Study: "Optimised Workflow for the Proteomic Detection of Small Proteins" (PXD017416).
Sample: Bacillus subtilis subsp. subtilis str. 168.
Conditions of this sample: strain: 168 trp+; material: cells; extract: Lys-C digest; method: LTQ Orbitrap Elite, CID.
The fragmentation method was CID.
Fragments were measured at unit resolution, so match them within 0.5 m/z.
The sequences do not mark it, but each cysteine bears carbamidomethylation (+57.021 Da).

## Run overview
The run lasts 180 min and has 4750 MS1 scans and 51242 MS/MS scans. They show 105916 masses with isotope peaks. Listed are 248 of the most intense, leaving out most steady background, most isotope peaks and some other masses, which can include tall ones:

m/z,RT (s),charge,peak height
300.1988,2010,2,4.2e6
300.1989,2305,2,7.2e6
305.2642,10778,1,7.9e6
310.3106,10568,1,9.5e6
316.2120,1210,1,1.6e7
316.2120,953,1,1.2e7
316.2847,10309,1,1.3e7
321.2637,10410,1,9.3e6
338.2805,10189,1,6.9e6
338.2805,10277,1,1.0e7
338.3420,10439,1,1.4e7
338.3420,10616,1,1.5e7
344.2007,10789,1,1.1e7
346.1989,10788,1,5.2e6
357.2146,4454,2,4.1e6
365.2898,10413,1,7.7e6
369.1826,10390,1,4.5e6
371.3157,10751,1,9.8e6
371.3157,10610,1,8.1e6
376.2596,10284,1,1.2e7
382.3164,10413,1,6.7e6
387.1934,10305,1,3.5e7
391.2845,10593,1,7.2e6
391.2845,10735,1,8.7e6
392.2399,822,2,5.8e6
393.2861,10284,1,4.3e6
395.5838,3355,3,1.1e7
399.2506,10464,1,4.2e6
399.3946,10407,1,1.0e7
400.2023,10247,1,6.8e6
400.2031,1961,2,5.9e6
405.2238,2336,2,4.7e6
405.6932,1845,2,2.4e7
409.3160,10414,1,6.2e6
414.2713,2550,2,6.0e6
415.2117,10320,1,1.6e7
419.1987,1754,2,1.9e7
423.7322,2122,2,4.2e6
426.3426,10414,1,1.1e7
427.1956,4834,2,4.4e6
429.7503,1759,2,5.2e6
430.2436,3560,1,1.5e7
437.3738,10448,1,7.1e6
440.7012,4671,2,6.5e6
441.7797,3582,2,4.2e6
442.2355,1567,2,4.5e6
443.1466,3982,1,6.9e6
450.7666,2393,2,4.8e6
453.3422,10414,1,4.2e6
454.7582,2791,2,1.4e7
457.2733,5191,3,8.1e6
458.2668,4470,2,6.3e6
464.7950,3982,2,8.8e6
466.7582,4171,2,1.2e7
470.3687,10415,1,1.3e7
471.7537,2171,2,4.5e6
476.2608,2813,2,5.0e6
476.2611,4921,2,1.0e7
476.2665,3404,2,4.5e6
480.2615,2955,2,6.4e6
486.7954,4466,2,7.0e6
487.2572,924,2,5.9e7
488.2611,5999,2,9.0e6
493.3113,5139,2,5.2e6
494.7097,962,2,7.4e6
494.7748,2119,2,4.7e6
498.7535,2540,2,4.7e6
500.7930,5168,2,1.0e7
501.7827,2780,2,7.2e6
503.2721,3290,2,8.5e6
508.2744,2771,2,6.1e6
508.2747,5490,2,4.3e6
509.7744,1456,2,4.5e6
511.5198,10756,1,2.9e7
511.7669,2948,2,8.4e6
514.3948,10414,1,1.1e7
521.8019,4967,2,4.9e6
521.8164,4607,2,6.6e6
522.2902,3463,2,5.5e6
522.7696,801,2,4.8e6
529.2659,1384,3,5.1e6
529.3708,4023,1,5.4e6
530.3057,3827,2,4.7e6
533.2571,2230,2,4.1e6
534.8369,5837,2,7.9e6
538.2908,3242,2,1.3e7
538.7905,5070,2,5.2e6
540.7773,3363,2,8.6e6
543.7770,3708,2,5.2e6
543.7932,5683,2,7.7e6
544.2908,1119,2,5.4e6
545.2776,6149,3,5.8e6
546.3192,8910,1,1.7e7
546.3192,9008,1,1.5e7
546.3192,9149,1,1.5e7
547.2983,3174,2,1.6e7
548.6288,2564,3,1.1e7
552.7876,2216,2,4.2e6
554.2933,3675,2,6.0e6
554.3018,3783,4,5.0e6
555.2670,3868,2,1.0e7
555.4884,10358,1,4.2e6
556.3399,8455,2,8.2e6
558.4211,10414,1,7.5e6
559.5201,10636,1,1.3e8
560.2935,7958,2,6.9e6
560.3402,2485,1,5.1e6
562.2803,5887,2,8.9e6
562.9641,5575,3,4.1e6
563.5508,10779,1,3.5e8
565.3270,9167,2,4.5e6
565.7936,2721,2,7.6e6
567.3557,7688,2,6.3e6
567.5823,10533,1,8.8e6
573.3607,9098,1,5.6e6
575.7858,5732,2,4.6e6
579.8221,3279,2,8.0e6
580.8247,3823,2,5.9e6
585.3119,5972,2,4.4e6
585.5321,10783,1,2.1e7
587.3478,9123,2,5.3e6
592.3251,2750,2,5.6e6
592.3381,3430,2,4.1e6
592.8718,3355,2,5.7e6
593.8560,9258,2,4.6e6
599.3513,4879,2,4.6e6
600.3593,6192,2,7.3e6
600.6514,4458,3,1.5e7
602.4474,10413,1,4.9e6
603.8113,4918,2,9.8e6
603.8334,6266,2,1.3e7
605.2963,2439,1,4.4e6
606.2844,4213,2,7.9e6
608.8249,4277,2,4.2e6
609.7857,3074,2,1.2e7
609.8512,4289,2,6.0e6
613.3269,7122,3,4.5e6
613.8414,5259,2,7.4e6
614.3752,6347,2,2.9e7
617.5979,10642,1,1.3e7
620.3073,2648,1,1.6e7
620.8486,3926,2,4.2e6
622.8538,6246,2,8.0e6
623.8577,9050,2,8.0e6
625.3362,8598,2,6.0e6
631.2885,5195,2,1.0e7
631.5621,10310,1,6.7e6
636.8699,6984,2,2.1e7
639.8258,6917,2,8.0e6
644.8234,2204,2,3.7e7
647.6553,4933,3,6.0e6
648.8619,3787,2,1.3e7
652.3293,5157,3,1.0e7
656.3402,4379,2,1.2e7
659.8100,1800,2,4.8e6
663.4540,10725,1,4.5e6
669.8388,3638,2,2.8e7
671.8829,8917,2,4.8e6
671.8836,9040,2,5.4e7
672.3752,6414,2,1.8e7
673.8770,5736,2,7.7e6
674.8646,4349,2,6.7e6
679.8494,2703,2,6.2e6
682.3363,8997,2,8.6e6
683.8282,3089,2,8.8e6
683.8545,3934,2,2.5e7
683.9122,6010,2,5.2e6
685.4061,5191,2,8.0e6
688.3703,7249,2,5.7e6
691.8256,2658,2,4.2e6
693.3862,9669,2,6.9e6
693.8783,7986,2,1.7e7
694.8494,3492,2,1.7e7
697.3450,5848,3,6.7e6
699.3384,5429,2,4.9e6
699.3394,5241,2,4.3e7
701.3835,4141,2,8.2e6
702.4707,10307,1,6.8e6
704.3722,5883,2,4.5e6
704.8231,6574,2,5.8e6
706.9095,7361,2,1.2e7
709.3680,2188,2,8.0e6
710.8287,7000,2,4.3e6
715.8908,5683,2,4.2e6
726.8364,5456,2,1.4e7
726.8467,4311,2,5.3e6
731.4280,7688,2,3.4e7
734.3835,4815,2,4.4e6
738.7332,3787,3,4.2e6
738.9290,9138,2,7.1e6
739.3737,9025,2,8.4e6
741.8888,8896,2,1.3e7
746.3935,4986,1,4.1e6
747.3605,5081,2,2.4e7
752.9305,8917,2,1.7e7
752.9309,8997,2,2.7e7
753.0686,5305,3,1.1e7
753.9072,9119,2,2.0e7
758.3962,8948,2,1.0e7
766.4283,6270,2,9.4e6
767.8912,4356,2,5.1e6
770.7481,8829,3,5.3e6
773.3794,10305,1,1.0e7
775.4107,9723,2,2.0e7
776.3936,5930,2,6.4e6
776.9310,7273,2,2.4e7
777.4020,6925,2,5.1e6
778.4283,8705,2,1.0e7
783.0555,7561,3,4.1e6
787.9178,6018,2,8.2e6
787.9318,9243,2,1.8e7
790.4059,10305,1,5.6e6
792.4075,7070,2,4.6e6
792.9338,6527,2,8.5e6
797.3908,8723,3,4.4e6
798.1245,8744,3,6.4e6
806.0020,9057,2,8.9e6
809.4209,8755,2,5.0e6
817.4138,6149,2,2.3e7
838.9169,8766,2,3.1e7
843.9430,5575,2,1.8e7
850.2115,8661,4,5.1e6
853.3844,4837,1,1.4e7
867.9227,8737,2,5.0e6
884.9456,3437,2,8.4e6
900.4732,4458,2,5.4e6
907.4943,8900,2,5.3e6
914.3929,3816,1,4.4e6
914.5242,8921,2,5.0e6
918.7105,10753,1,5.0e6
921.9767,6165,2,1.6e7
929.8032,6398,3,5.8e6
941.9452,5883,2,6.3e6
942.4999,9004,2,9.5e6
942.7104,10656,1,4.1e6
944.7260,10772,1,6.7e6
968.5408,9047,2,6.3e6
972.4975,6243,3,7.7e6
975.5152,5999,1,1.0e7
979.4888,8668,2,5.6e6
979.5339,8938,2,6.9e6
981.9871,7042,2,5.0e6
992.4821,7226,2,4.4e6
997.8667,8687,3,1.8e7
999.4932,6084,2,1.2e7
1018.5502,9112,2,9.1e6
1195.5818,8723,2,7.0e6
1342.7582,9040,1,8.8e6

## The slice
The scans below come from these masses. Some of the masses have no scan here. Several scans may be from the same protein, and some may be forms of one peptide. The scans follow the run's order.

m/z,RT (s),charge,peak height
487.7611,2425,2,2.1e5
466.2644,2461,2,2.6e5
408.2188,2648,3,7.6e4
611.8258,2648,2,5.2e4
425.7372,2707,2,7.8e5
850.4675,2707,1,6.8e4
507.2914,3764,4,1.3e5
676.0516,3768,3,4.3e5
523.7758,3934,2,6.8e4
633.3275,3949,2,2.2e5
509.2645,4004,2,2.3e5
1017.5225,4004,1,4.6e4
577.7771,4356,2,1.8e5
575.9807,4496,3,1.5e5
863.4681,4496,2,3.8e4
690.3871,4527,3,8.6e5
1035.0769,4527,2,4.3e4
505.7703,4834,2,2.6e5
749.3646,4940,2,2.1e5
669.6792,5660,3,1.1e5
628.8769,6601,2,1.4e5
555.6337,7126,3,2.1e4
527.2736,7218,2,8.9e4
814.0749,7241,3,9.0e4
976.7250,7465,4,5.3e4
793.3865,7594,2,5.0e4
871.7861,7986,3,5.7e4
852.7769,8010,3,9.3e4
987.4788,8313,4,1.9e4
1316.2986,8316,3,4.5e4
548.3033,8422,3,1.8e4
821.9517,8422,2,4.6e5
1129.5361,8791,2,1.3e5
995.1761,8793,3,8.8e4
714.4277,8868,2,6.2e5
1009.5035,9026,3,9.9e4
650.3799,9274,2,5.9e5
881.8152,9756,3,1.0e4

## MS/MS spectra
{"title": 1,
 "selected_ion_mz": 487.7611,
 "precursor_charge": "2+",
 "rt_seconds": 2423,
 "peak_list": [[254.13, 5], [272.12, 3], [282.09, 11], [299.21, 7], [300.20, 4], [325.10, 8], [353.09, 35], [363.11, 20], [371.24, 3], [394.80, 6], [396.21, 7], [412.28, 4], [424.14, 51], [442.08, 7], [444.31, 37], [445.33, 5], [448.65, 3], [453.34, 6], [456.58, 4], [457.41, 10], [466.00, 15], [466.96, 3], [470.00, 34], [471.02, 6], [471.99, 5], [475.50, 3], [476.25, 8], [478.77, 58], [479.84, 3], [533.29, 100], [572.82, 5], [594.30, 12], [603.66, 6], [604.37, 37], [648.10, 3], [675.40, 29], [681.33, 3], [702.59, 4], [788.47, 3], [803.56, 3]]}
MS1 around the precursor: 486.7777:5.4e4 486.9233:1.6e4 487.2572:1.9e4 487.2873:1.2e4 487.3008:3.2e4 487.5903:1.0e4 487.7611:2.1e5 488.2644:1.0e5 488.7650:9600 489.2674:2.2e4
Likeliest peptide: EGIAAGLSEK - almost certain, 99%
Source protein: Aerobic glycerol-3-phosphate dehydrogenase (glpD, P18158)
Annotation: y5 = 533.29 | p-H2O^2 = 478.77 | b5-H2O = 424.14 | y6 = 604.37 | b4-H2O = 353.09 | y7 = 675.40 | y3 = 363.11 | b7-H2O = 594.30 | b3-H2O = 282.09 | y4 = 476.25 | y8^2 = 394.80 | a3 = 272.12 | y8 = 788.47 | b4 = 371.24 | b8-H2O = 681.33

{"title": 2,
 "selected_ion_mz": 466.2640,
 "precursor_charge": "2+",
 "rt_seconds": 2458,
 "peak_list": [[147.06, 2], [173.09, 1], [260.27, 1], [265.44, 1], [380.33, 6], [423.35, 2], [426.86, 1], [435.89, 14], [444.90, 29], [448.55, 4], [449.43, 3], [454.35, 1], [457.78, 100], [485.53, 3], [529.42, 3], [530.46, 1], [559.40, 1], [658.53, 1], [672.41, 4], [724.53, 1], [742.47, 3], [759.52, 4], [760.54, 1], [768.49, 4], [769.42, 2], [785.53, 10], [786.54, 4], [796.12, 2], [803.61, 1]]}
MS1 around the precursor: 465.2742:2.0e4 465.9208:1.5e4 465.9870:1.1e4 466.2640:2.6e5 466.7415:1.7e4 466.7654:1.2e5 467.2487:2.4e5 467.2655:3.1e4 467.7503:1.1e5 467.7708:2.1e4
Likeliest peptide: (carb)-ETERLLK - highly likely, 85%; alternatively none of these - less likely, 15%
Source protein: Putative competence-damage inducible protein (cinA, P46323) (or a close relative)
Annotation: b6 = 785.53 | y6^2 = 380.33 | b5 = 672.41 | y6 = 759.52 | b6-NH3 = 768.49 | b6+i = 786.54 | y4 = 529.42 | y6-NH3 = 742.47 | b6-NH3+i = 769.42 | y2 = 260.27 | y6+i = 760.54 | y4+i = 530.46

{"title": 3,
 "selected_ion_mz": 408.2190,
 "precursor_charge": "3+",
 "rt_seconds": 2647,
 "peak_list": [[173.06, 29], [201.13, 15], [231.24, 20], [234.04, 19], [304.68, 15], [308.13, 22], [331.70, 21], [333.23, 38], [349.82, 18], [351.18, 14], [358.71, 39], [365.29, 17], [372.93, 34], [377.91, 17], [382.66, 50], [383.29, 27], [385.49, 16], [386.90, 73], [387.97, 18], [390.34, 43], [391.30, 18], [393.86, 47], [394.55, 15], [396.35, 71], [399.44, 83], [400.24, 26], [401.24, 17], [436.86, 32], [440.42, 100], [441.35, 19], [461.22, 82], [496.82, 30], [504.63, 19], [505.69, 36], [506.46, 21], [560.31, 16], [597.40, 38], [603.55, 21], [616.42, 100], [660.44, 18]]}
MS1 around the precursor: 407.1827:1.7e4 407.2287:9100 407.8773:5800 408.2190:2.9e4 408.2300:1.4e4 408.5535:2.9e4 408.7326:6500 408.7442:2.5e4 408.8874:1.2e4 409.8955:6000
Likeliest peptide: ETLDRFGAVSK - almost certain, 99%
Source protein: Putative competence-damage inducible protein (cinA, P46323)
Annotation: y8^2 = 440.42 | y5 = 461.22 | y7^2 = 382.66 | y3 = 333.23 | y9^2 = 496.82 | b5^2 = 308.13 | y9^3 = 331.70 | y5^2 or b2 = 231.24 | y2 = 234.04 | y6^2 = 304.68

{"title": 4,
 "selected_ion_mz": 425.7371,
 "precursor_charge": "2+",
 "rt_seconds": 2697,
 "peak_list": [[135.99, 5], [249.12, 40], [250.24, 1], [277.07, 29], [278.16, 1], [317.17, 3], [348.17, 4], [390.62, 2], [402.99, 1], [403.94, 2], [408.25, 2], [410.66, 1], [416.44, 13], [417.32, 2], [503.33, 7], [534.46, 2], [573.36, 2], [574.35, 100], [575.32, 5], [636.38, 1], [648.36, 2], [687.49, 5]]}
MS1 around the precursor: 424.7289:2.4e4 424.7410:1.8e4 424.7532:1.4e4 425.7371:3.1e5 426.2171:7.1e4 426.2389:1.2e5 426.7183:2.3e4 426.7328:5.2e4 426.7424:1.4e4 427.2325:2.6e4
Likeliest peptide: YLAADLGK - almost certain, 99%
Source protein: Enoyl-[acyl-carrier-protein] reductase [NADH] FabI (fabI, P54616)
Annotation: y6 = 574.35 | a2 = 249.12 | b2 = 277.07 | p-H2O^2 = 416.44 | y5 = 503.33 | y6+i = 575.32 | y7 = 687.49 | b3 = 348.17 | y3 = 317.17 | b5 = 534.46

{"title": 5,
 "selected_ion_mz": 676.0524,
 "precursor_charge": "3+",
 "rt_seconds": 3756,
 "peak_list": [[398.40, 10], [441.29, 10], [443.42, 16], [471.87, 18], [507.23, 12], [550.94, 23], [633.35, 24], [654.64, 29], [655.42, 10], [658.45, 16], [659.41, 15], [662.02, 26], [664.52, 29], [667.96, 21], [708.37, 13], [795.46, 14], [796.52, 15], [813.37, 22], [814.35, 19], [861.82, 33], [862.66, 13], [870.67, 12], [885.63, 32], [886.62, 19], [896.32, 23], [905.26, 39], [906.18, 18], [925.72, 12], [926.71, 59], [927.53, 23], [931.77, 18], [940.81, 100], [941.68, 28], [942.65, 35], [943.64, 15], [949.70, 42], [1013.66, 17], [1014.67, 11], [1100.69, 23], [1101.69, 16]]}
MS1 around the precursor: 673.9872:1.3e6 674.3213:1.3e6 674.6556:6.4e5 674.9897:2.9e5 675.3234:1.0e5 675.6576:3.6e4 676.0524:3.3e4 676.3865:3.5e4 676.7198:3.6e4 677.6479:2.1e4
Likeliest peptide: ENIRVNSISAGPIRTLSAK - almost certain, 99%
Source protein: Enoyl-[acyl-carrier-protein] reductase [NADH] FabI (fabI, P54616)
Annotation: b18^2 = 940.81 | b8 = 926.71 | b17^2 = 905.26 | y9 = 942.65 | b16^2 = 861.82 | y8 = 885.63 | y18^3 = 633.35 | y11 = 1100.69 | y11^2 = 550.94 | b8+i = 927.53 | b7 = 813.37 | y8+i = 886.62 | y9^2 = 471.87 | b18-H2O^2 = 931.77 | y10 or b9 = 1013.66 | y8^2 = 443.42 | y11+i = 1101.69 | y6-NH3 = 658.45 | y9+i = 943.64 | b7-H2O = 795.46 | b6-H2O or y14^2 = 708.37 | y10^2 or b9^2 = 507.23

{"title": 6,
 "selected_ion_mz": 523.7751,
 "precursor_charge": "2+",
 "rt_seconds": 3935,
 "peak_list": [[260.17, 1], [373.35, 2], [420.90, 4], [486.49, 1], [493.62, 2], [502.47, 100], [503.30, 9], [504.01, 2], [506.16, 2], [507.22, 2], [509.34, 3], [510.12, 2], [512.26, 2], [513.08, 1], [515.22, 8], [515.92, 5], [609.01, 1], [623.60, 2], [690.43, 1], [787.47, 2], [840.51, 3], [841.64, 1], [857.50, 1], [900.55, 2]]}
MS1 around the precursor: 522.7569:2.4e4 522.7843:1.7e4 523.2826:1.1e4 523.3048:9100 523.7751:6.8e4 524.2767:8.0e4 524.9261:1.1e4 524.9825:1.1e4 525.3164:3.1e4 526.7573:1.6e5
Likeliest peptide: (carb)-YGCHLILK - about even, 40%; alternatively none of these - about even, 60%
Source protein: Putative competence-damage inducible protein (cinA, P46323), if the peptide is right
Annotation: y7^2 = 420.90 | y7 = 840.51 | b7 = 900.55 | b6 = 787.47 | y3 = 373.35 | y7+i = 841.64

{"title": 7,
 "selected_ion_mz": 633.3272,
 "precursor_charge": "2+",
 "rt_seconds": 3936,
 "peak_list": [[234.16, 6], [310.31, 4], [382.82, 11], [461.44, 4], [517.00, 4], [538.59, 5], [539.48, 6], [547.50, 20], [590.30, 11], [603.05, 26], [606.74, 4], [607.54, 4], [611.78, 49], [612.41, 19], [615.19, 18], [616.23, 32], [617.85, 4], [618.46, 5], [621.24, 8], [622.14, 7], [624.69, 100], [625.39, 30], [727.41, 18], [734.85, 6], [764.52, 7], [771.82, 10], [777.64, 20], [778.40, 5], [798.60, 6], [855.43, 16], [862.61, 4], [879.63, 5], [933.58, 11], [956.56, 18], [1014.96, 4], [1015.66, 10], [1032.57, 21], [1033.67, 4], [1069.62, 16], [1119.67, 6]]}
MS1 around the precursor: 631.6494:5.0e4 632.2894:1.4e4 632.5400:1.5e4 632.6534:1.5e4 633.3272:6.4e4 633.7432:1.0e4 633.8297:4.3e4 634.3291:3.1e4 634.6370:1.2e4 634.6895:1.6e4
Compared with scan 3, this peptide measures about 43.00 Da heavier. The peaks in common include scan 3's y2, y5 and y7^2.
Likeliest peptide: (carb)-ETLDRFGAVSK - highly likely, 85%; alternatively none of these - less likely, 15%
Source protein: Putative competence-damage inducible protein (cinA, P46323)
Annotation: p-H2O^2 = 624.69 | b9 = 1032.57 | y10^2 = 547.50 | b8 = 933.58 | y6-H2O = 590.30 | y7^2 = 382.82 | b9-NH3 = 1015.66 | y7 = 764.52 | b10 = 1119.67 | y2 = 234.16 | y8 = 879.63 | b9+i = 1033.67 | y5 = 461.44

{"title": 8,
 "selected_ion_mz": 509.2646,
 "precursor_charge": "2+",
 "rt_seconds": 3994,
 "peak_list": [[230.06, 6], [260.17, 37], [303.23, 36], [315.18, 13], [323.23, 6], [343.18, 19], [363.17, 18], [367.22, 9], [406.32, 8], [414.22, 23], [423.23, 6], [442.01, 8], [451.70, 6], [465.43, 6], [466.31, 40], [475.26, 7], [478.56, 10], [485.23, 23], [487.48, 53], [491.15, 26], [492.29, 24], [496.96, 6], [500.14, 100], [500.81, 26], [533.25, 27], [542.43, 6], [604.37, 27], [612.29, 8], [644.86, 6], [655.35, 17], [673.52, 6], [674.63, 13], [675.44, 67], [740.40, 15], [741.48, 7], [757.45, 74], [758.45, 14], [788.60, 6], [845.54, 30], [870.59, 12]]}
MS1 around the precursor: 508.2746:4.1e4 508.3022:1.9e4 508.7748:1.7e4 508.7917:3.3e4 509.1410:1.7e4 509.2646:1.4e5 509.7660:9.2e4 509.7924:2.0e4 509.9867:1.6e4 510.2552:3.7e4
Against scan 1, this peptide measures about 43.01 Da heavier. The peaks in common include scan 1's y3, y5, y6, y7 and y8. Moved by the same mass: scan 1's b4 to 414.22.
Likeliest peptide: (carb)-EGIAAGLSEK - highly likely, 90%
Source protein: Aerobic glycerol-3-phosphate dehydrogenase (glpD, P18158)
Annotation: p-H2O^2 = 500.14 | y7 = 675.44 | y9 = 845.54 | y6 = 604.37 | y5 = 533.25 | b4 = 414.22 | b5 = 485.23 | b3 = 343.18 | y3 = 363.17 | b7 = 655.35 | a3 = 315.18 | y9^2 = 423.23 | b6 = 542.43 | b2 = 230.06 | y8 = 788.60

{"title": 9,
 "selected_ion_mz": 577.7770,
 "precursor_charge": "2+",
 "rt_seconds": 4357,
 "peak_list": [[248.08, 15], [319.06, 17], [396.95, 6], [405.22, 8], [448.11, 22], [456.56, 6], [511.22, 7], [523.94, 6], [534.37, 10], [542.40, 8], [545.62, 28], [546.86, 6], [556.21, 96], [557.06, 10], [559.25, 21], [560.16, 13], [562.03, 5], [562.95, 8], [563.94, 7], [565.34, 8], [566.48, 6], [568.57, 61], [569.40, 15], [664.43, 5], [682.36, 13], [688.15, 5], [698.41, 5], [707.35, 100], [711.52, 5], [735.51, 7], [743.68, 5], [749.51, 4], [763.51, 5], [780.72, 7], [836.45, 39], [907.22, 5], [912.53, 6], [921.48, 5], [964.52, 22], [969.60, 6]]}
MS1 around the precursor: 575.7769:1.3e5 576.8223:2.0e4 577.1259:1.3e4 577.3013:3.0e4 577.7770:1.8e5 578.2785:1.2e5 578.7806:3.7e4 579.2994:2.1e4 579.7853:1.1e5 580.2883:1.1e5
Likeliest peptide: (carb)-FGAEPVNYSK - highly likely, 85%; alternatively none of these - less likely, 15%
Source protein: Aerobic glycerol-3-phosphate dehydrogenase (glpD, P18158)
Annotation: y6 = 707.35 | p-H2O^2 = 568.57 | y7 = 836.45 | y9 = 964.52 | b4 = 448.11 | b3 = 319.06 | b2 = 248.08 | y4 = 511.22 | b8 = 921.48

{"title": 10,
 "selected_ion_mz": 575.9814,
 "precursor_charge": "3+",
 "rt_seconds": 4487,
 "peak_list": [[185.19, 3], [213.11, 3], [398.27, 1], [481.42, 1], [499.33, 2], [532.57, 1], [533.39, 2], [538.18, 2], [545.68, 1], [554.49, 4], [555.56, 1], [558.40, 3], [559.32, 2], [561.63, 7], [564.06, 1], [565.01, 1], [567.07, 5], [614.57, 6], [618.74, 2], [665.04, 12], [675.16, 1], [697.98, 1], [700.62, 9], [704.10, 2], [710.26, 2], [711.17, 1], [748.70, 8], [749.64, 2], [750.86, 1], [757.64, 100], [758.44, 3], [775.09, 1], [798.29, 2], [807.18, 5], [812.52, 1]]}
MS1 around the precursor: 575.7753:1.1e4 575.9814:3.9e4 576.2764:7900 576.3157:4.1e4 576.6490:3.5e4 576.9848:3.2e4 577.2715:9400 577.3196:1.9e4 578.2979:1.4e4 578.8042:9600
Likeliest peptide: IVNATGPWVDQLREK - highly likely, 90%
Source protein: Aerobic glycerol-3-phosphate dehydrogenase (glpD, P18158)
Annotation: y13^2 = 757.64 | y11^2 = 665.04 | y12^2 = 700.62 | y10^2 = 614.57 | y14^2 = 807.18 | b2 = 213.11 | a2 = 185.19

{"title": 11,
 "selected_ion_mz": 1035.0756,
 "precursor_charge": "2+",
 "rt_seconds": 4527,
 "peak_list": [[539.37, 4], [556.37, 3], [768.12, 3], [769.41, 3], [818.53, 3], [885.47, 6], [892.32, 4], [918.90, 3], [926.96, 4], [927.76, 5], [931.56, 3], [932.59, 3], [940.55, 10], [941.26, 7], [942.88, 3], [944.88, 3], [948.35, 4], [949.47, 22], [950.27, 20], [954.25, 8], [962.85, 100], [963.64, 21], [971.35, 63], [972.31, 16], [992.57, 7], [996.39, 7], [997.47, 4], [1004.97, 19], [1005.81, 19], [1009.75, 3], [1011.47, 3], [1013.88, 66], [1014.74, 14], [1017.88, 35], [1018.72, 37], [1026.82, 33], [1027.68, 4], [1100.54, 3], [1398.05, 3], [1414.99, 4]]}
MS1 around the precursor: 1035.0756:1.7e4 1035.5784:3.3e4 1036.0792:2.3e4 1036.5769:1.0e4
Likeliest peptide: (carb)-ENIRVNSISAGPIRTLSAK - highly likely, 85%; alternatively none of these - less likely, 15%
Source protein: Enoyl-[acyl-carrier-protein] reductase [NADH] FabI (fabI, P54616)
Annotation: y10 = 1013.88 | y18^2 = 949.47 | y10+i = 1014.74 | y14 = 1414.99 | b4-NH3 = 539.37 | y17^2 = 892.32 | y9 = 942.88 | y14-NH3 = 1398.05 | b4 = 556.37 | b6 = 769.41

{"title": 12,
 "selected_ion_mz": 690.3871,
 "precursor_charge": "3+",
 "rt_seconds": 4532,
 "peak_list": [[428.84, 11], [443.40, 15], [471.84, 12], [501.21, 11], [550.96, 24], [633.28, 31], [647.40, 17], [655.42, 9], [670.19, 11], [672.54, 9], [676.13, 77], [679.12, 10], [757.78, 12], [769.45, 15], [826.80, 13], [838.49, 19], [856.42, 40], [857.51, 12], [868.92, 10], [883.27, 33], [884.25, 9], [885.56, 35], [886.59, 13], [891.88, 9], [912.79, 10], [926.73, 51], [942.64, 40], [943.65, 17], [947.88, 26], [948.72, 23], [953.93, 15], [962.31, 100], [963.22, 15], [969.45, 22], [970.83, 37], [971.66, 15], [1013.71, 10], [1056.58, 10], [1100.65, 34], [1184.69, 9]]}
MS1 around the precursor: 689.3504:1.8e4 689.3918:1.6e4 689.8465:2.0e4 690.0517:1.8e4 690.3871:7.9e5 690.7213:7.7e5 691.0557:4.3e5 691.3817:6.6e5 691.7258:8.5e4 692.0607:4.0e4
Same neutral mass as scan 11, in a different charge state and at about the same time. Shared peaks include that scan's b6, y9 and y10.
Likeliest peptide: (carb)-ENIRVNSISAGPIRTLSAK - highly likely, 85%; alternatively none of these - less likely, 15%
Source protein: Enoyl-[acyl-carrier-protein] reductase [NADH] FabI (fabI, P54616)
Annotation: b18^2 = 962.31 | b17^2 = 926.73 | y9 = 942.64 | b7 = 856.42 | y8 = 885.56 | y11 = 1100.65 | b16^2 = 883.27 | y18^3 = 633.28 | y11^2 = 550.96 | b8 = 969.45 | b7-H2O = 838.49 | y9+i = 943.65 | y8^2 = 443.40 | b6 = 769.45 | y8+i = 886.59 | b7+i = 857.51 | y9^2 = 471.84 | y15^2 = 757.78 | b7^2 = 428.84 | b9 = 1056.58 | y10 = 1013.71 | b11 = 1184.69 | b5 = 655.42

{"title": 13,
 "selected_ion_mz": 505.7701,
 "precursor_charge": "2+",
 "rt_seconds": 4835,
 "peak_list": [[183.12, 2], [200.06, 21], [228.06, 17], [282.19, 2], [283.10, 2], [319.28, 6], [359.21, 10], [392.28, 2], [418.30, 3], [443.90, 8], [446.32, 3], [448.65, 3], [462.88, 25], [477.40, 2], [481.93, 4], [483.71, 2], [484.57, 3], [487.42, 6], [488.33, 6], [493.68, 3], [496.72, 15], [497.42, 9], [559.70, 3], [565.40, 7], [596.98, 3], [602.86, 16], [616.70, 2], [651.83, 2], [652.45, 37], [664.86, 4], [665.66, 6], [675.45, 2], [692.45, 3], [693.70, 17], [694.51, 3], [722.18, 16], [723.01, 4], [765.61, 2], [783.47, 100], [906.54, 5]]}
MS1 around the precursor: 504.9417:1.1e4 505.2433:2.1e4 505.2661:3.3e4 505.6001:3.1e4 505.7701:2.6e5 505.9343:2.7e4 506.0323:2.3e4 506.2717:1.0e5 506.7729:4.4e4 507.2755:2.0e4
Likeliest peptide: NLMSFVTAK - almost certain, 99%
Source protein: Aerobic glycerol-3-phosphate dehydrogenase (glpD, P18158)
Annotation: y7 = 783.47 | y6 = 652.45 | a2 or y2-H2O = 200.06 | b2 = 228.06 | p-H2O^2 = 496.72 | b3 = 359.21 | y5 = 565.40 | y3 = 319.28 | b4 = 446.32 | b6 = 692.45 | b6-NH3 = 675.45

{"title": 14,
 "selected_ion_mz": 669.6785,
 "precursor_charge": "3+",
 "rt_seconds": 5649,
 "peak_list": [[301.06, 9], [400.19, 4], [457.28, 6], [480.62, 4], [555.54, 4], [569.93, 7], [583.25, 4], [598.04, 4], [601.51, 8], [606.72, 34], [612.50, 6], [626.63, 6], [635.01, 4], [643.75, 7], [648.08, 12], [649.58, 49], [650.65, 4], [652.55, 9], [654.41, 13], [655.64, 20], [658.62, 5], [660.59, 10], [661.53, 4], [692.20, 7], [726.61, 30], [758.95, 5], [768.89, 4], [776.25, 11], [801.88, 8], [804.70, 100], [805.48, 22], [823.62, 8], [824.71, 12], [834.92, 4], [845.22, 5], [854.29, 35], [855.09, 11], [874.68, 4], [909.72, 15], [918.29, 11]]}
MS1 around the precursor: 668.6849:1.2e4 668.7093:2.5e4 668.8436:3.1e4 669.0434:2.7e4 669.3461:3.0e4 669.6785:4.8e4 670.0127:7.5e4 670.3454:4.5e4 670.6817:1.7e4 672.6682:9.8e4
Likeliest peptide: (carb)-EQVGVIHGIAHCIAFANK - about even, 40%; alternatively none of these - about even, 60%
Source protein: Enoyl-[acyl-carrier-protein] reductase [NADH] FabI (fabI, P54616), if the peptide is right
Annotation: y15^2 = 804.70 | y16^2 = 854.29 | y13^2 = 726.61 | y17^2 = 918.29 | y14^2 = 776.25 | b2 = 301.06 | y11^2 = 601.51 | b4 = 457.28 | b3 = 400.19

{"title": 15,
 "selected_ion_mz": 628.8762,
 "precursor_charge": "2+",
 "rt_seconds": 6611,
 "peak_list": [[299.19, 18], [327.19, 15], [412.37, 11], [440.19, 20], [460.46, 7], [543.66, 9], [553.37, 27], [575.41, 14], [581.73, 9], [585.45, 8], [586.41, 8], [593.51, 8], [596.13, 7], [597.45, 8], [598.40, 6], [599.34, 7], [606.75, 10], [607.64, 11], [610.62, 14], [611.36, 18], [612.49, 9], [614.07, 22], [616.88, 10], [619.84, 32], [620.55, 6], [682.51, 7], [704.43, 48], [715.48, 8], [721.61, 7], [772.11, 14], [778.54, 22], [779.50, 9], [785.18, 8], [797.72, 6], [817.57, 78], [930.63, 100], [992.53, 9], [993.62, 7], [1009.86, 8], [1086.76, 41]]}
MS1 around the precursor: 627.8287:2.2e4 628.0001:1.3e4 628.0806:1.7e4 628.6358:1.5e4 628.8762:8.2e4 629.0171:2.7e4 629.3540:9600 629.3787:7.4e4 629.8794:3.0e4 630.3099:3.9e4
Likeliest peptide: AVGVLIEDVLTK - almost certain, 99%
Source protein: Aerobic glycerol-3-phosphate dehydrogenase (glpD, P18158)
Annotation: y8 = 930.63 | y7 = 817.57 | y6 = 704.43 | y10 = 1086.76 | p-H2O^2 = 619.84 | b6 = 553.37 | b5 = 440.19 | a4 = 299.19 | b4 = 327.19 | y5 = 575.41 | a5 = 412.37 | y11^2 = 593.51 | b7 = 682.51 | y4 = 460.46

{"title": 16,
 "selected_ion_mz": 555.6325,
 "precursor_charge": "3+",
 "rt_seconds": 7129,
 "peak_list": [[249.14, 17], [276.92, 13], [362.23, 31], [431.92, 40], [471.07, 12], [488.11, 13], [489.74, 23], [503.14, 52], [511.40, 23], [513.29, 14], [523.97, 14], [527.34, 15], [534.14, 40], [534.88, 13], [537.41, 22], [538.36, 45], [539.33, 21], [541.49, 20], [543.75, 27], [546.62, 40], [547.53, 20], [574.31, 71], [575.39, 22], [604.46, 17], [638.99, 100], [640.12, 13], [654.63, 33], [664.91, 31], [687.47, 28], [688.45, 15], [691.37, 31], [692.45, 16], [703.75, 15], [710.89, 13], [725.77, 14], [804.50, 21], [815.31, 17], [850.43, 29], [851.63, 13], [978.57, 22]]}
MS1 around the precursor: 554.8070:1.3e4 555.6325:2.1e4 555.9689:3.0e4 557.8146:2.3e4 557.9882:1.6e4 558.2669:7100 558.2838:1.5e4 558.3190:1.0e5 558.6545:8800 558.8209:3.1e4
Likeliest peptide: no peptide assigned

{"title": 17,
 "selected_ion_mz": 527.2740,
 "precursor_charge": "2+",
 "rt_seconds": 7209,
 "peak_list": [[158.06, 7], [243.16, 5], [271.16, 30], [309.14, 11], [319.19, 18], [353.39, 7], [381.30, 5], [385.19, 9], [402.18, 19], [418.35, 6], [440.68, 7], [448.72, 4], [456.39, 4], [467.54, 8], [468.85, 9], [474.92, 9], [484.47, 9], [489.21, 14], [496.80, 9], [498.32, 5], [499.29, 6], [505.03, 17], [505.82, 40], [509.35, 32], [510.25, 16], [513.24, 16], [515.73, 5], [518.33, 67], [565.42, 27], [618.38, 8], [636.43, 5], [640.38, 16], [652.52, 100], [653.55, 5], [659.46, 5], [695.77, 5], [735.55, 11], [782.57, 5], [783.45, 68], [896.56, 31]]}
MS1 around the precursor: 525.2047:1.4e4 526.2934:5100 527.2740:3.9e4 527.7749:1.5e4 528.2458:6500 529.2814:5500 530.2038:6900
Compared with scan 13, the neutral mass is about 43.01 Da heavier. Shared peaks include that scan's y3, y5, y6 and y7. Moved by the same mass: that scan's b2 to 271.16, b3 to 402.18, b4 to 489.21.
Likeliest peptide: (carb)-NLMSFVTAK - highly likely, 90%
Source protein: Aerobic glycerol-3-phosphate dehydrogenase (glpD, P18158)
Annotation: y6 = 652.52 | y7 = 783.45 | p-H2O^2 = 518.33 | y8 = 896.56 | b2 = 271.16 | y5 = 565.42 | b3 = 402.18 | y3 = 319.19 | b4 = 489.21 | b3-NH3 = 385.19 | b5-H2O = 618.38 | b1 = 158.06 | y4 = 418.35 | b5 = 636.43 | a2 = 243.16 | y6+i = 653.55 | y8^2 = 448.72

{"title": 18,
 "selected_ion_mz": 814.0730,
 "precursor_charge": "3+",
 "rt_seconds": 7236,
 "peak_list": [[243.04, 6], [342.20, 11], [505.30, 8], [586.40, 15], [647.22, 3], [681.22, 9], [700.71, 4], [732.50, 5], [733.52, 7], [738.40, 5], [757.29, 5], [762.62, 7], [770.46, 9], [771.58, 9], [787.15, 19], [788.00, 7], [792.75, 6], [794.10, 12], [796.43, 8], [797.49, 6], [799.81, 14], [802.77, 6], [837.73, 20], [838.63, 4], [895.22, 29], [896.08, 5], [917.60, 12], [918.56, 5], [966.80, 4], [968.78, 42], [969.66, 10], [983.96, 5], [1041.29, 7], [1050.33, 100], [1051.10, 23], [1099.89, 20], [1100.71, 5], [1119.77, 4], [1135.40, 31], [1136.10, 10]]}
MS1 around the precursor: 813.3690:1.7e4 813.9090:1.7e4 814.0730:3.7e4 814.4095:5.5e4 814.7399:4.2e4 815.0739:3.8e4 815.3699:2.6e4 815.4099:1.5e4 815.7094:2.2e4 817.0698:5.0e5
Likeliest peptide: (carb)-QAVYFDTPDGRMVFAIPREGK - highly likely, 85%; alternatively none of these - less likely, 15%
Source protein: Aerobic glycerol-3-phosphate dehydrogenase (glpD, P18158)
Annotation: y18^2 = 1050.33 | y17^2 = 968.78 | y20^2 = 1135.40 | y16^2 = 895.22 | y19^2 = 1099.89 | y15^2 = 837.73 | y14^2 = 787.15 | y5 = 586.40 | y8 = 917.60 | b3 = 342.20 | y12^2 = 681.22 | y7 = 770.46 | b4 = 505.30 | b13^2 = 762.62 | b2 = 243.04 | y8+i = 918.56 | y13^2 = 738.40 | b11^2 = 647.22

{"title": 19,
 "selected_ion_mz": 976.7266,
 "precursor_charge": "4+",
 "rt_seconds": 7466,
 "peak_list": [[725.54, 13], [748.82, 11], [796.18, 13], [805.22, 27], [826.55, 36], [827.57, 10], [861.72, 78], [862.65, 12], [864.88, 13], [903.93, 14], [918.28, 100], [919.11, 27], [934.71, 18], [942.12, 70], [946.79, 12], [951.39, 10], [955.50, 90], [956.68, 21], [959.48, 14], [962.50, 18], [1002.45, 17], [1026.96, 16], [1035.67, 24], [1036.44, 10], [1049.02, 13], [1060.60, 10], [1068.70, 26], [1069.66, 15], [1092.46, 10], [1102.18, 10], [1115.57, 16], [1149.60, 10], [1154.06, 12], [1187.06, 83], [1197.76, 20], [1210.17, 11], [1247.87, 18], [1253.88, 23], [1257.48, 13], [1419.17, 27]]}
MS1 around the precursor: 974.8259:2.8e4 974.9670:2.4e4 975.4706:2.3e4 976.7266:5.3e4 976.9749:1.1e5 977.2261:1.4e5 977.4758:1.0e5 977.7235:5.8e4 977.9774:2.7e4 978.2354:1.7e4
Likeliest peptide: SVHELAGTLDRNDSIILPCDVTNDAEIETCFASIK - highly likely, 90%
Source protein: Enoyl-[acyl-carrier-protein] reductase [NADH] FabI (fabI, P54616)
Annotation: b17^2 = 918.28 | y8 = 955.50 | b16^2 = 861.72 | y7 = 826.55 | b15^2 = 805.22 | y9 = 1068.70 | y18^2 = 1035.67 | y8+i = 956.68 | y10 = 1197.76 | y9+i = 1069.66 | y6 = 725.54 | b21^2 = 1154.06 | y7+i = 827.57 | y19^2 = 1092.46

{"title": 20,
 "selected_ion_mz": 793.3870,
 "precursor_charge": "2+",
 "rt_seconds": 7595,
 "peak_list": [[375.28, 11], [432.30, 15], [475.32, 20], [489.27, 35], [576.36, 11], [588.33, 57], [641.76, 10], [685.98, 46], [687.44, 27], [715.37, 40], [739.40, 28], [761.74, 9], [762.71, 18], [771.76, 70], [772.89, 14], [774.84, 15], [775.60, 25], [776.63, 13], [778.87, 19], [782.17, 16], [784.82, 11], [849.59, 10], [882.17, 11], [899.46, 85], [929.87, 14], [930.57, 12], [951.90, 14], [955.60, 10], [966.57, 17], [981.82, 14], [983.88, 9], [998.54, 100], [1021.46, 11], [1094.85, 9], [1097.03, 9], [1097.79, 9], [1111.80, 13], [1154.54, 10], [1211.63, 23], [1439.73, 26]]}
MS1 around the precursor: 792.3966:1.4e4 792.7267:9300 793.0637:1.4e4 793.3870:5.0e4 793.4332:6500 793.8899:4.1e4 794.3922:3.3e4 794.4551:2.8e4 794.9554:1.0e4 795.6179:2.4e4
Likeliest peptide: (carb)-LFAGGVVCYTNDVK - highly likely, 90%
Source protein: Putative competence-damage inducible protein (cinA, P46323)
Annotation: y8 = 998.54 | y7 = 899.46 | b6 = 588.33 | y13^2 = 715.37 | b5 = 489.27 | y6 = 739.40 | b7 = 687.44 | b13 = 1439.73 | y11 = 1211.63 | y4 = 475.32 | b4 = 432.30 | y5 = 576.36 | b3 = 375.28 | y10 = 1154.54

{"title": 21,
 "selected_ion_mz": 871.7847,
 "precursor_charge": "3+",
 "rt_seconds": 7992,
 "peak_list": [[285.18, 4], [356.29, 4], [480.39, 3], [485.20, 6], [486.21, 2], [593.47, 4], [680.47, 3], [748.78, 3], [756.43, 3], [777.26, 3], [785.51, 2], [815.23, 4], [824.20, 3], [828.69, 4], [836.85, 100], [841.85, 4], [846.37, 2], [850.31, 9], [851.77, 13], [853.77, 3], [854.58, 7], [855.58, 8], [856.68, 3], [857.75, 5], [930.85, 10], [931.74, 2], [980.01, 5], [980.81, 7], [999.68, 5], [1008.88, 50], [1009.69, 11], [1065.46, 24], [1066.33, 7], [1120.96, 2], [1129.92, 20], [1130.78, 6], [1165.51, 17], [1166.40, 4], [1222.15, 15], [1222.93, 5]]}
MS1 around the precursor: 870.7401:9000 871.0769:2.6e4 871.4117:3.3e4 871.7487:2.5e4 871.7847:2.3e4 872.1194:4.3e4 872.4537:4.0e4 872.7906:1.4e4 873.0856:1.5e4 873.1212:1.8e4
Likeliest peptide: (carb)-QLAEIGVNVFYHTAVGDNPERLK - about even, 40%; alternatively none of these - about even, 60%
Source protein: Putative competence-damage inducible protein (cinA, P46323), if the peptide is right
Annotation: y18^2 = 1008.88 | y19^2 = 1065.46 | y20^2 = 1129.92 | y21^2 = 1165.51 | y16^2 = 930.85 | b8-H2O = 850.31 | b4 = 485.20 | y17^2 = 980.01 | b3 = 356.29 | b2 = 285.18 | y6 = 756.43 | y21^3 = 777.26 | y14^2 = 824.20 | b4+i = 486.21

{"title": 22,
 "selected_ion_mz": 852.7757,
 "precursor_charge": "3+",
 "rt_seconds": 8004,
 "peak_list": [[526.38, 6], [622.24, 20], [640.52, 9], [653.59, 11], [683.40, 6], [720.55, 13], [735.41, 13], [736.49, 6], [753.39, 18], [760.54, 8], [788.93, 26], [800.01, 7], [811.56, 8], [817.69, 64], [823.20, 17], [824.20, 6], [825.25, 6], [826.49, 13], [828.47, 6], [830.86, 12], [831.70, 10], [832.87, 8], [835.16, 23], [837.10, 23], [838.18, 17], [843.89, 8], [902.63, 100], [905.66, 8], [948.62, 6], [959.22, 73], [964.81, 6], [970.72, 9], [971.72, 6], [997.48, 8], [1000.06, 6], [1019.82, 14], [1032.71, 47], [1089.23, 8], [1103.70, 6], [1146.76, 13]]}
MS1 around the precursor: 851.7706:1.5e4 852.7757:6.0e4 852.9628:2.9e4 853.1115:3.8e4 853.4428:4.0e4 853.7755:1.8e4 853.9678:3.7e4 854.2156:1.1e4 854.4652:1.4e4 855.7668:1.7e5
Likeliest peptide: TYDLFIIGGGITGAGTALDAASRGMK - almost certain, 99%
Source protein: Aerobic glycerol-3-phosphate dehydrogenase (glpD, P18158)
Annotation: y20^2 = 902.63 | y21^2 = 959.22 | y18^2 = 817.69 | y22^2 = 1032.71 | y17^2 = 788.93 | y19-H2O^2 = 837.10 | b6 = 753.39 | y10 = 1019.82 | b6-H2O = 735.41 | y24^2 = 1146.76 | y7 = 720.55 | y14^2 = 653.59 | b5 = 640.52 | y23^2 = 1089.23 | b8-H2O = 905.66 | b6-H2O+i = 736.49 | y11-NH3 = 1103.70 | y9 = 948.62

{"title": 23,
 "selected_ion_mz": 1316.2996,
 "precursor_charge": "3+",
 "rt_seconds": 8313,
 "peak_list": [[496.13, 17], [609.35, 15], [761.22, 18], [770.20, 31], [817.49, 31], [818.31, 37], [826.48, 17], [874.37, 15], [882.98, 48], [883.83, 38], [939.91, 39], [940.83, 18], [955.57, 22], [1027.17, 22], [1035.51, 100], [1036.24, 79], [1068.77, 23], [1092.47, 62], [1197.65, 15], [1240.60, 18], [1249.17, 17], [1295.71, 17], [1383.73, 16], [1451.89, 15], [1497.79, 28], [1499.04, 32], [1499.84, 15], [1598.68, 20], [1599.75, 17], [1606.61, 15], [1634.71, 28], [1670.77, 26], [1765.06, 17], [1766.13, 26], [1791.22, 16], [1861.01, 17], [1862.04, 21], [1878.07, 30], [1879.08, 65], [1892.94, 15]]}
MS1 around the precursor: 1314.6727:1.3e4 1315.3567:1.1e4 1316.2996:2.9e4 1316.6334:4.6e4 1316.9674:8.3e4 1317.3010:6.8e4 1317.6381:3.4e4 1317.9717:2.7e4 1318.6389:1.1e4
Likeliest peptide: (carb)-SVHELAGTLDRNDSIILPCDVTNDAEIETCFASIK - less likely, 35%; alternatively none of these - more likely than not, 65%
Source protein: Enoyl-[acyl-carrier-protein] reductase [NADH] FabI (fabI, P54616), if the peptide is right
Annotation: y18^2 = 1035.51 | y19^2 = 1092.47 | b16^2 = 882.98 | b17^2 = 939.91 | y26^2 = 1499.04 | b14^2 = 770.20 | b22^3 or b15-H2O^2 = 817.49 | b17 = 1878.07 | y29^2 = 1634.71 | y13 = 1497.79 | y8 = 955.57 | b17-NH3+i = 1862.04 | y14 = 1598.68 | b16 = 1765.06 | y7 = 826.48 | y14+i = 1599.75 | b17-NH3 = 1861.01 | y32^2 = 1791.22 | y12 = 1383.73 | b13 = 1451.89 | y10 = 1197.65 | b5 = 609.35

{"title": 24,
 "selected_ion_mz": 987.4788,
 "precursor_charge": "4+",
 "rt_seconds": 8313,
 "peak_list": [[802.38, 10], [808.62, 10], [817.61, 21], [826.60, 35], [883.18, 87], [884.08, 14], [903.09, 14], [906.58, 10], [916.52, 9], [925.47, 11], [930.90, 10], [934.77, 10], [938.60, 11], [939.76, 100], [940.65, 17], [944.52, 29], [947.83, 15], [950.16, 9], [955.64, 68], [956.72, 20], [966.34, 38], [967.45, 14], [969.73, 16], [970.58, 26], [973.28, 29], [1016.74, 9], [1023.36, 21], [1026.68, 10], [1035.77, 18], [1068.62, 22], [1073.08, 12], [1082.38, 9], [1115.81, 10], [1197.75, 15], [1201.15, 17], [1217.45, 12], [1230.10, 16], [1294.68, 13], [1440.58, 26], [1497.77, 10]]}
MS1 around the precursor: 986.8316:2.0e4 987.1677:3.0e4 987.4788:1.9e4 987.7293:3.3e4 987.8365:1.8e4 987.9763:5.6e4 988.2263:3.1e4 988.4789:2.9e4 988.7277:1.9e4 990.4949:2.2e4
Likeliest peptide: unassigned

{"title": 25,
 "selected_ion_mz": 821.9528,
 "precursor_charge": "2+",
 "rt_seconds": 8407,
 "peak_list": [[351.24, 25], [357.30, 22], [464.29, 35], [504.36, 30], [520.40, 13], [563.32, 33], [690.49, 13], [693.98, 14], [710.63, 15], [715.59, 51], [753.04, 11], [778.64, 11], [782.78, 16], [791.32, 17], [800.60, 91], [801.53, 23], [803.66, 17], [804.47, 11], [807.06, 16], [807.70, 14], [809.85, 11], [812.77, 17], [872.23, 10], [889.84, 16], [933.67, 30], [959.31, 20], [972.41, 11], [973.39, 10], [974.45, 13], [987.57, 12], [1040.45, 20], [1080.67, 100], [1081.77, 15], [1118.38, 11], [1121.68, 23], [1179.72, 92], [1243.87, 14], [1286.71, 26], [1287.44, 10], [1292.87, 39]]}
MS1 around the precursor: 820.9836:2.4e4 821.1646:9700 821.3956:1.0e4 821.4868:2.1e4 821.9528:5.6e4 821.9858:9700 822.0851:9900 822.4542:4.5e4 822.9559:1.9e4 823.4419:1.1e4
Likeliest peptide: (carb)-GIHLVFDQSVFPLK - highly likely, 85%; alternatively none of these - less likely, 15%
Source protein: Aerobic glycerol-3-phosphate dehydrogenase (glpD, P18158)
Annotation: y9 = 1080.67 | y10 = 1179.72 | y12^2 = 715.59 | y11 = 1292.87 | b4 = 464.29 | b5 = 563.32 | y8 = 933.67 | y4 = 504.36 | b11 = 1286.71 | b3 = 351.24 | b10-H2O = 1121.68 | y3 = 357.30 | b9 = 1040.45 | y9+i = 1081.77 | y6 = 690.49

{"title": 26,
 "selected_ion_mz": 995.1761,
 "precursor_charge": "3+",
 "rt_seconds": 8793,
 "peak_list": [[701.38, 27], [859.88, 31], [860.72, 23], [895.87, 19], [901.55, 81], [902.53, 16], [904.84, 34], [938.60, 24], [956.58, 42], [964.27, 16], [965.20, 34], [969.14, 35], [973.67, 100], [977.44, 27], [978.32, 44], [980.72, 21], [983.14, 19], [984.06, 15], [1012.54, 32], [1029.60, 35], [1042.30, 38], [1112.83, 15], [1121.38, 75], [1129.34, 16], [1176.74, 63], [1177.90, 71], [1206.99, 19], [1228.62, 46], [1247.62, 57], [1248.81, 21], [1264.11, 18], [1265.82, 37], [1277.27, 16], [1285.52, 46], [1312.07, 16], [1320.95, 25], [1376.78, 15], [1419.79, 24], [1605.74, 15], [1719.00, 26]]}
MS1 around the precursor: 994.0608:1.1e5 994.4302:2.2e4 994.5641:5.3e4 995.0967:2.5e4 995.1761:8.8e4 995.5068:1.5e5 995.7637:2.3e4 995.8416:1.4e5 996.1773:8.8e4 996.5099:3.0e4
Likeliest peptide: ETIANTLGRPLVLNDEAFQSIEDYFK - almost certain, 99%
Source protein: Putative competence-damage inducible protein (cinA, P46323)
Annotation: y7 = 901.55 | y19^2 = 1121.38 | y20^2 = 1177.90 | y9 = 1176.74 | y10 = 1247.62 | y21^2 = 1228.62 | y22^2 = 1285.52 | b18^2 = 978.32 | b9 = 956.58 | b19^2 = 1042.30 | b12 = 1265.82 | y8 = 1029.60 | b18-H2O^2 = 969.14 | b17^2 = 904.84 | y8-NH3 = 1012.54 | y14^2 = 859.88 | y5 = 701.38 | b16-H2O or y14 = 1719.00 | y23^2 = 1320.95 | b9-H2O = 938.60 | b22^2 = 1206.99 | b23^2 = 1264.11 | y7+i = 902.53 | y11 = 1376.78 | y13 = 1605.74

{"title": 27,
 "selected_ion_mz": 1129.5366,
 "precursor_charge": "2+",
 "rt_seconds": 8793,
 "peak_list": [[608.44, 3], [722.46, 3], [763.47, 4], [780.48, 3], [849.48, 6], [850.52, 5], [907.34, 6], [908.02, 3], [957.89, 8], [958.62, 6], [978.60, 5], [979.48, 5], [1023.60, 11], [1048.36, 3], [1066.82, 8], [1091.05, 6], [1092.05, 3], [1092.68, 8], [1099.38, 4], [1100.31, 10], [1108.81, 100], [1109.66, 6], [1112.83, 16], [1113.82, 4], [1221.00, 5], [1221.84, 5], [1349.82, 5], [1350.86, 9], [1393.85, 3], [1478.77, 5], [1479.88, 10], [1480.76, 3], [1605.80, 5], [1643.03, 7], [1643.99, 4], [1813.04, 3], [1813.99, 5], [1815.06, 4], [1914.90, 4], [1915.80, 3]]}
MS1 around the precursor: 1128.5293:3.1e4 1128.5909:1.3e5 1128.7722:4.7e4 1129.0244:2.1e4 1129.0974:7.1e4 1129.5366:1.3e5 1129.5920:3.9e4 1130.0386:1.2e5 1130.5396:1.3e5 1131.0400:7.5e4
Likeliest peptide: unassigned

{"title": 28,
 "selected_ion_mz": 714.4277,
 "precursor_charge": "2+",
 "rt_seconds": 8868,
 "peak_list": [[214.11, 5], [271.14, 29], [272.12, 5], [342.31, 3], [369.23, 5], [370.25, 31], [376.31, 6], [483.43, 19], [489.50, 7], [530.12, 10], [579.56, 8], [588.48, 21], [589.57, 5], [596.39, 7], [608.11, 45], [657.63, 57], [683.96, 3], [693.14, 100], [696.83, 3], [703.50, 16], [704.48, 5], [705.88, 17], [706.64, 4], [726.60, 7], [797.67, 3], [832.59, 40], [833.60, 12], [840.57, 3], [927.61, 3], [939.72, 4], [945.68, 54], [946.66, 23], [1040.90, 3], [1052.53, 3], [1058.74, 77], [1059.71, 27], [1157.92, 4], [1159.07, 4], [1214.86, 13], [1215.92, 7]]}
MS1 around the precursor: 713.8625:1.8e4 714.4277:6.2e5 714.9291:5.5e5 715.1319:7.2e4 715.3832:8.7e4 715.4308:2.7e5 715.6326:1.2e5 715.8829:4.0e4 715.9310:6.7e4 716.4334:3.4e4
Likeliest peptide: (carb)-AVGVLIEDVLTKK - highly likely, 90%
Source protein: Aerobic glycerol-3-phosphate dehydrogenase (glpD, P18158)
Annotation: y9 = 1058.74 | y12^2 = 657.63 | y8 = 945.68 | y11^2 = 608.11 | y7 = 832.59 | b4 = 370.25 | b3 = 271.14 | y9+i = 1059.71 | y8+i = 946.66 | y5 = 588.48 | b5 = 483.43 | y6 = 703.50 | y11 = 1214.86 | y7+i = 833.60 | y9^2 = 530.12 | y10^2 = 579.56 | y4 = 489.50 | b6 = 596.39 | y11+i = 1215.92 | y3 = 376.31 | y6+i = 704.48 | y5+i = 589.57 | b2 = 214.11 | b9 = 939.72 | y10 = 1157.92 | a4 = 342.31 | b10 = 1052.53 | y8-H2O = 927.61 | b8 = 840.57

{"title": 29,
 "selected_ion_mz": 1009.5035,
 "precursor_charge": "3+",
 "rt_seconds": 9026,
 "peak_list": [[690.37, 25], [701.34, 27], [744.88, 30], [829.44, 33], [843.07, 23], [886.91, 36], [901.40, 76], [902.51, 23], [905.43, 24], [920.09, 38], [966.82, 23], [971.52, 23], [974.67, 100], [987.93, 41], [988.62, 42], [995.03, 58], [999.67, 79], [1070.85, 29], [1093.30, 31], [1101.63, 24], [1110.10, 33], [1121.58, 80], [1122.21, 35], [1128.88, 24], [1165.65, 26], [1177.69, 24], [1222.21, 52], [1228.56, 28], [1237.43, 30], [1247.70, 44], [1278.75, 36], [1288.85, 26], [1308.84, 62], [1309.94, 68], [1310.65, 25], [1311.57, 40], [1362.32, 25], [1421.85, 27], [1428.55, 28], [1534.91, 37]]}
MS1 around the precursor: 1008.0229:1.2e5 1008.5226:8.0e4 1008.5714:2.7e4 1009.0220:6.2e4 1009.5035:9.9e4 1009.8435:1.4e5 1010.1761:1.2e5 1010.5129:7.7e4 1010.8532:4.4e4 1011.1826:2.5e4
Likeliest peptide: (carb)-ETIANTLGRPLVLNDEAFQSIEDYFK - less likely, 35%; alternatively none of these - more likely than not, 65%
Source protein: Putative competence-damage inducible protein (cinA, P46323), if the peptide is right
Annotation: b9 or b18^2 = 999.67 | y7 = 901.40 | b12 = 1308.84 | y10 = 1247.70 | y21^2 or b22^2 = 1228.56 | y5 = 701.34 | b13 = 1421.85 | y20^2 = 1177.69 | a9 = 971.52 | y7+i = 902.51

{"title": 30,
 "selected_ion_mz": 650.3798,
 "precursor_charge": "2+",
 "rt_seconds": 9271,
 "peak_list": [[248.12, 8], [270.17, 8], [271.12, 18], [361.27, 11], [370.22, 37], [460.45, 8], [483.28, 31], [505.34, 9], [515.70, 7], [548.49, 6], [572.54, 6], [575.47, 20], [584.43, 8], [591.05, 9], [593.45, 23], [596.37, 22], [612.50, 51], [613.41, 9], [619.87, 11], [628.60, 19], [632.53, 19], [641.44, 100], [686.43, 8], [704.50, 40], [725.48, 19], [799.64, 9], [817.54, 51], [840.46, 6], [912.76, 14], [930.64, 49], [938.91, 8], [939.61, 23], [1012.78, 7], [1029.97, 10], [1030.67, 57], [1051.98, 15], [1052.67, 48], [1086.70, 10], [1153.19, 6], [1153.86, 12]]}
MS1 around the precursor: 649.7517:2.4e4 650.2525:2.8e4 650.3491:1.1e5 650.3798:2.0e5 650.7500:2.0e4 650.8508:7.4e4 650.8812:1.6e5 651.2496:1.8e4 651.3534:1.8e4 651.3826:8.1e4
Relative to scan 15, this peptide measures about 43.01 Da heavier. The peaks in common include scan 15's y4, y5, y6, y7, y8, y10 and y11^2. Shifted by that mass: that scan's b4 to 370.22, b5 to 483.28, b6 to 596.37, b7 to 725.48.
Likeliest peptide: (carb)-AVGVLIEDVLTK - highly likely, 90%
Source protein: Aerobic glycerol-3-phosphate dehydrogenase (glpD, P18158)
Annotation: p-H2O^2 = 641.44 | y7 = 817.54 | y8 = 930.64 | b10 = 1052.67 | y6 = 704.50 | b4 = 370.22 | b5 = 483.28 | b9 = 939.61 | y11^2 = 593.45 | b6 = 596.37 | y5 = 575.47 | b7 = 725.48 | b3 = 271.12 | b11 = 1153.86 | y3 = 361.27 | y9 = 1029.97 | y10 = 1086.70 | y7-H2O = 799.64 | y6-H2O = 686.43 | y2 = 248.12 | y4 = 460.45 | y11-H2O^2 = 584.43 | y9-NH3 = 1012.78 | y9^2 = 515.70 | b8 = 840.46

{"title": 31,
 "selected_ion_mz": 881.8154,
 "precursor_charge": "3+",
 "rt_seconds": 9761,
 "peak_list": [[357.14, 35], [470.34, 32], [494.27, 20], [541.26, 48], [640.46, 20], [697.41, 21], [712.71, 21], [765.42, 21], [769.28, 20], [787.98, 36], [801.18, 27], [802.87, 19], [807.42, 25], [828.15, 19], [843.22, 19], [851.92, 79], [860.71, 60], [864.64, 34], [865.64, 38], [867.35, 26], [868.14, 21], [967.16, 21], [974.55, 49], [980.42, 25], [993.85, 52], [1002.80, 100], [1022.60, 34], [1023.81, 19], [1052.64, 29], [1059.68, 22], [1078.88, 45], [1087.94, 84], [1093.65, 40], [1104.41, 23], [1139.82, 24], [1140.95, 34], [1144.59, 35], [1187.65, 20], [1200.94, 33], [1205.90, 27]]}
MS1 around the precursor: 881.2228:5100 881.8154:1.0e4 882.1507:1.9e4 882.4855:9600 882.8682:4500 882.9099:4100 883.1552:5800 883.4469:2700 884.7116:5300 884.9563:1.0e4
Likeliest peptide: (carb)-AEIIAVGSELLLGQIANTNAQFISK - highly likely, 90%
Source protein: Putative competence-damage inducible protein (cinA, P46323)
Annotation: y19^2 = 1002.80 | y21^2 = 1087.94 | b5 = 541.26 | y10 = 1093.65 | y22^2 = 1144.59 | b3 = 357.14 | y9 = 1022.60 | y23^2 = 1200.94 | b4 = 470.34 | b23^2 = 1205.90 | y7 = 807.42 | b11 = 1139.82 | b19-H2O^2 = 967.16 | b7 = 697.41 | y4 = 494.27 | b6 = 640.46

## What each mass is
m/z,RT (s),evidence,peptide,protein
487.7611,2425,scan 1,EGIAAGLSEK,glpD
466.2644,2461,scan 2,(carb)-ETERLLK,cinA (or a close relative)
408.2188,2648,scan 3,ETLDRFGAVSK,cinA
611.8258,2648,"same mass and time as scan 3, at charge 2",ETLDRFGAVSK,cinA
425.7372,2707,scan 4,YLAADLGK,fabI
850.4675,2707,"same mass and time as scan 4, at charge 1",YLAADLGK,fabI
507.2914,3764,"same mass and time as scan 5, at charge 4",ENIRVNSISAGPIRTLSAK,fabI
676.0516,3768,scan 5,ENIRVNSISAGPIRTLSAK,fabI
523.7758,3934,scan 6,(carb)-YGCHLILK (only a guess),"cinA, if the peptide is right"
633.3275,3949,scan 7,(carb)-ETLDRFGAVSK,cinA
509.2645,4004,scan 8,(carb)-EGIAAGLSEK,glpD
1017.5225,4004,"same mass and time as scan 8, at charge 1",(carb)-EGIAAGLSEK,glpD
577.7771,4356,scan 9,(carb)-FGAEPVNYSK,glpD
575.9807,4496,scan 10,IVNATGPWVDQLREK,glpD
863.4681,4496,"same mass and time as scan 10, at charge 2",IVNATGPWVDQLREK,glpD
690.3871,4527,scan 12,(carb)-ENIRVNSISAGPIRTLSAK,fabI
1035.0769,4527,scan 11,(carb)-ENIRVNSISAGPIRTLSAK,fabI
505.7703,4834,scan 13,NLMSFVTAK,glpD
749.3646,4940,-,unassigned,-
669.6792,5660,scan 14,(carb)-EQVGVIHGIAHCIAFANK (only a guess),"fabI, if the peptide is right"
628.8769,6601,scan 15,AVGVLIEDVLTK,glpD
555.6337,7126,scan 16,unassigned,-
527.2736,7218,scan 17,(carb)-NLMSFVTAK,glpD
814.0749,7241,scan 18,(carb)-QAVYFDTPDGRMVFAIPREGK,glpD
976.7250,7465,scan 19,SVHELAGTLDRNDSIILPCDVTNDAEIETCFASIK,fabI
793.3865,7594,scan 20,(carb)-LFAGGVVCYTNDVK,cinA
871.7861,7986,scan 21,(carb)-QLAEIGVNVFYHTAVGDNPERLK (only a guess),"cinA, if the peptide is right"
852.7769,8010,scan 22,TYDLFIIGGGITGAGTALDAASRGMK,glpD
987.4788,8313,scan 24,unassigned,-
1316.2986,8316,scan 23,(carb)-SVHELAGTLDRNDSIILPCDVTNDAEIETCFASIK (only a guess),"fabI, if the peptide is right"
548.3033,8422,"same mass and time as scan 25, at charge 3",(carb)-GIHLVFDQSVFPLK,glpD
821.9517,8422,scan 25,(carb)-GIHLVFDQSVFPLK,glpD
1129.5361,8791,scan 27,unassigned,-
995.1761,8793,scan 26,ETIANTLGRPLVLNDEAFQSIEDYFK,cinA
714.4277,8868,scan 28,(carb)-AVGVLIEDVLTKK,glpD
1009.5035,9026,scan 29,(carb)-ETIANTLGRPLVLNDEAFQSIEDYFK (only a guess),"cinA, if the peptide is right"
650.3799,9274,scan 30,(carb)-AVGVLIEDVLTK,glpD
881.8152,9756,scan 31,(carb)-AEIIAVGSELLLGQIANTNAQFISK,cinA

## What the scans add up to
- Scans 1, 8, 9, 10, 13, 15, 17, 18, 22, 25, 28 and 30: 9 peptides of Aerobic glycerol-3-phosphate dehydrogenase (glpD, P18158). These scans cover residues 22-47, 187-196, 207-219, 228-242, 256-290, 423-431 and 434-443 of its 555 residues.
- Scans 2, 3, 7, 20, 26 and 31: 5 peptides of Putative competence-damage inducible protein (cinA, P46323). These scans cover residues 7-31, 83-108, 235-241, 302-315 and 324-334 of its 416 residues. 1 of the peptides could also come from a close relative. Scans 6, 21 and 29 may belong here too.
- Scans 4, 5, 11, 12 and 19: 3 peptides of Enoyl-[acyl-carrier-protein] reductase [NADH] FabI (fabI, P54616). These scans cover residues 48-82 and 174-200 of its 258 residues. Scans 14 and 23 may belong here too.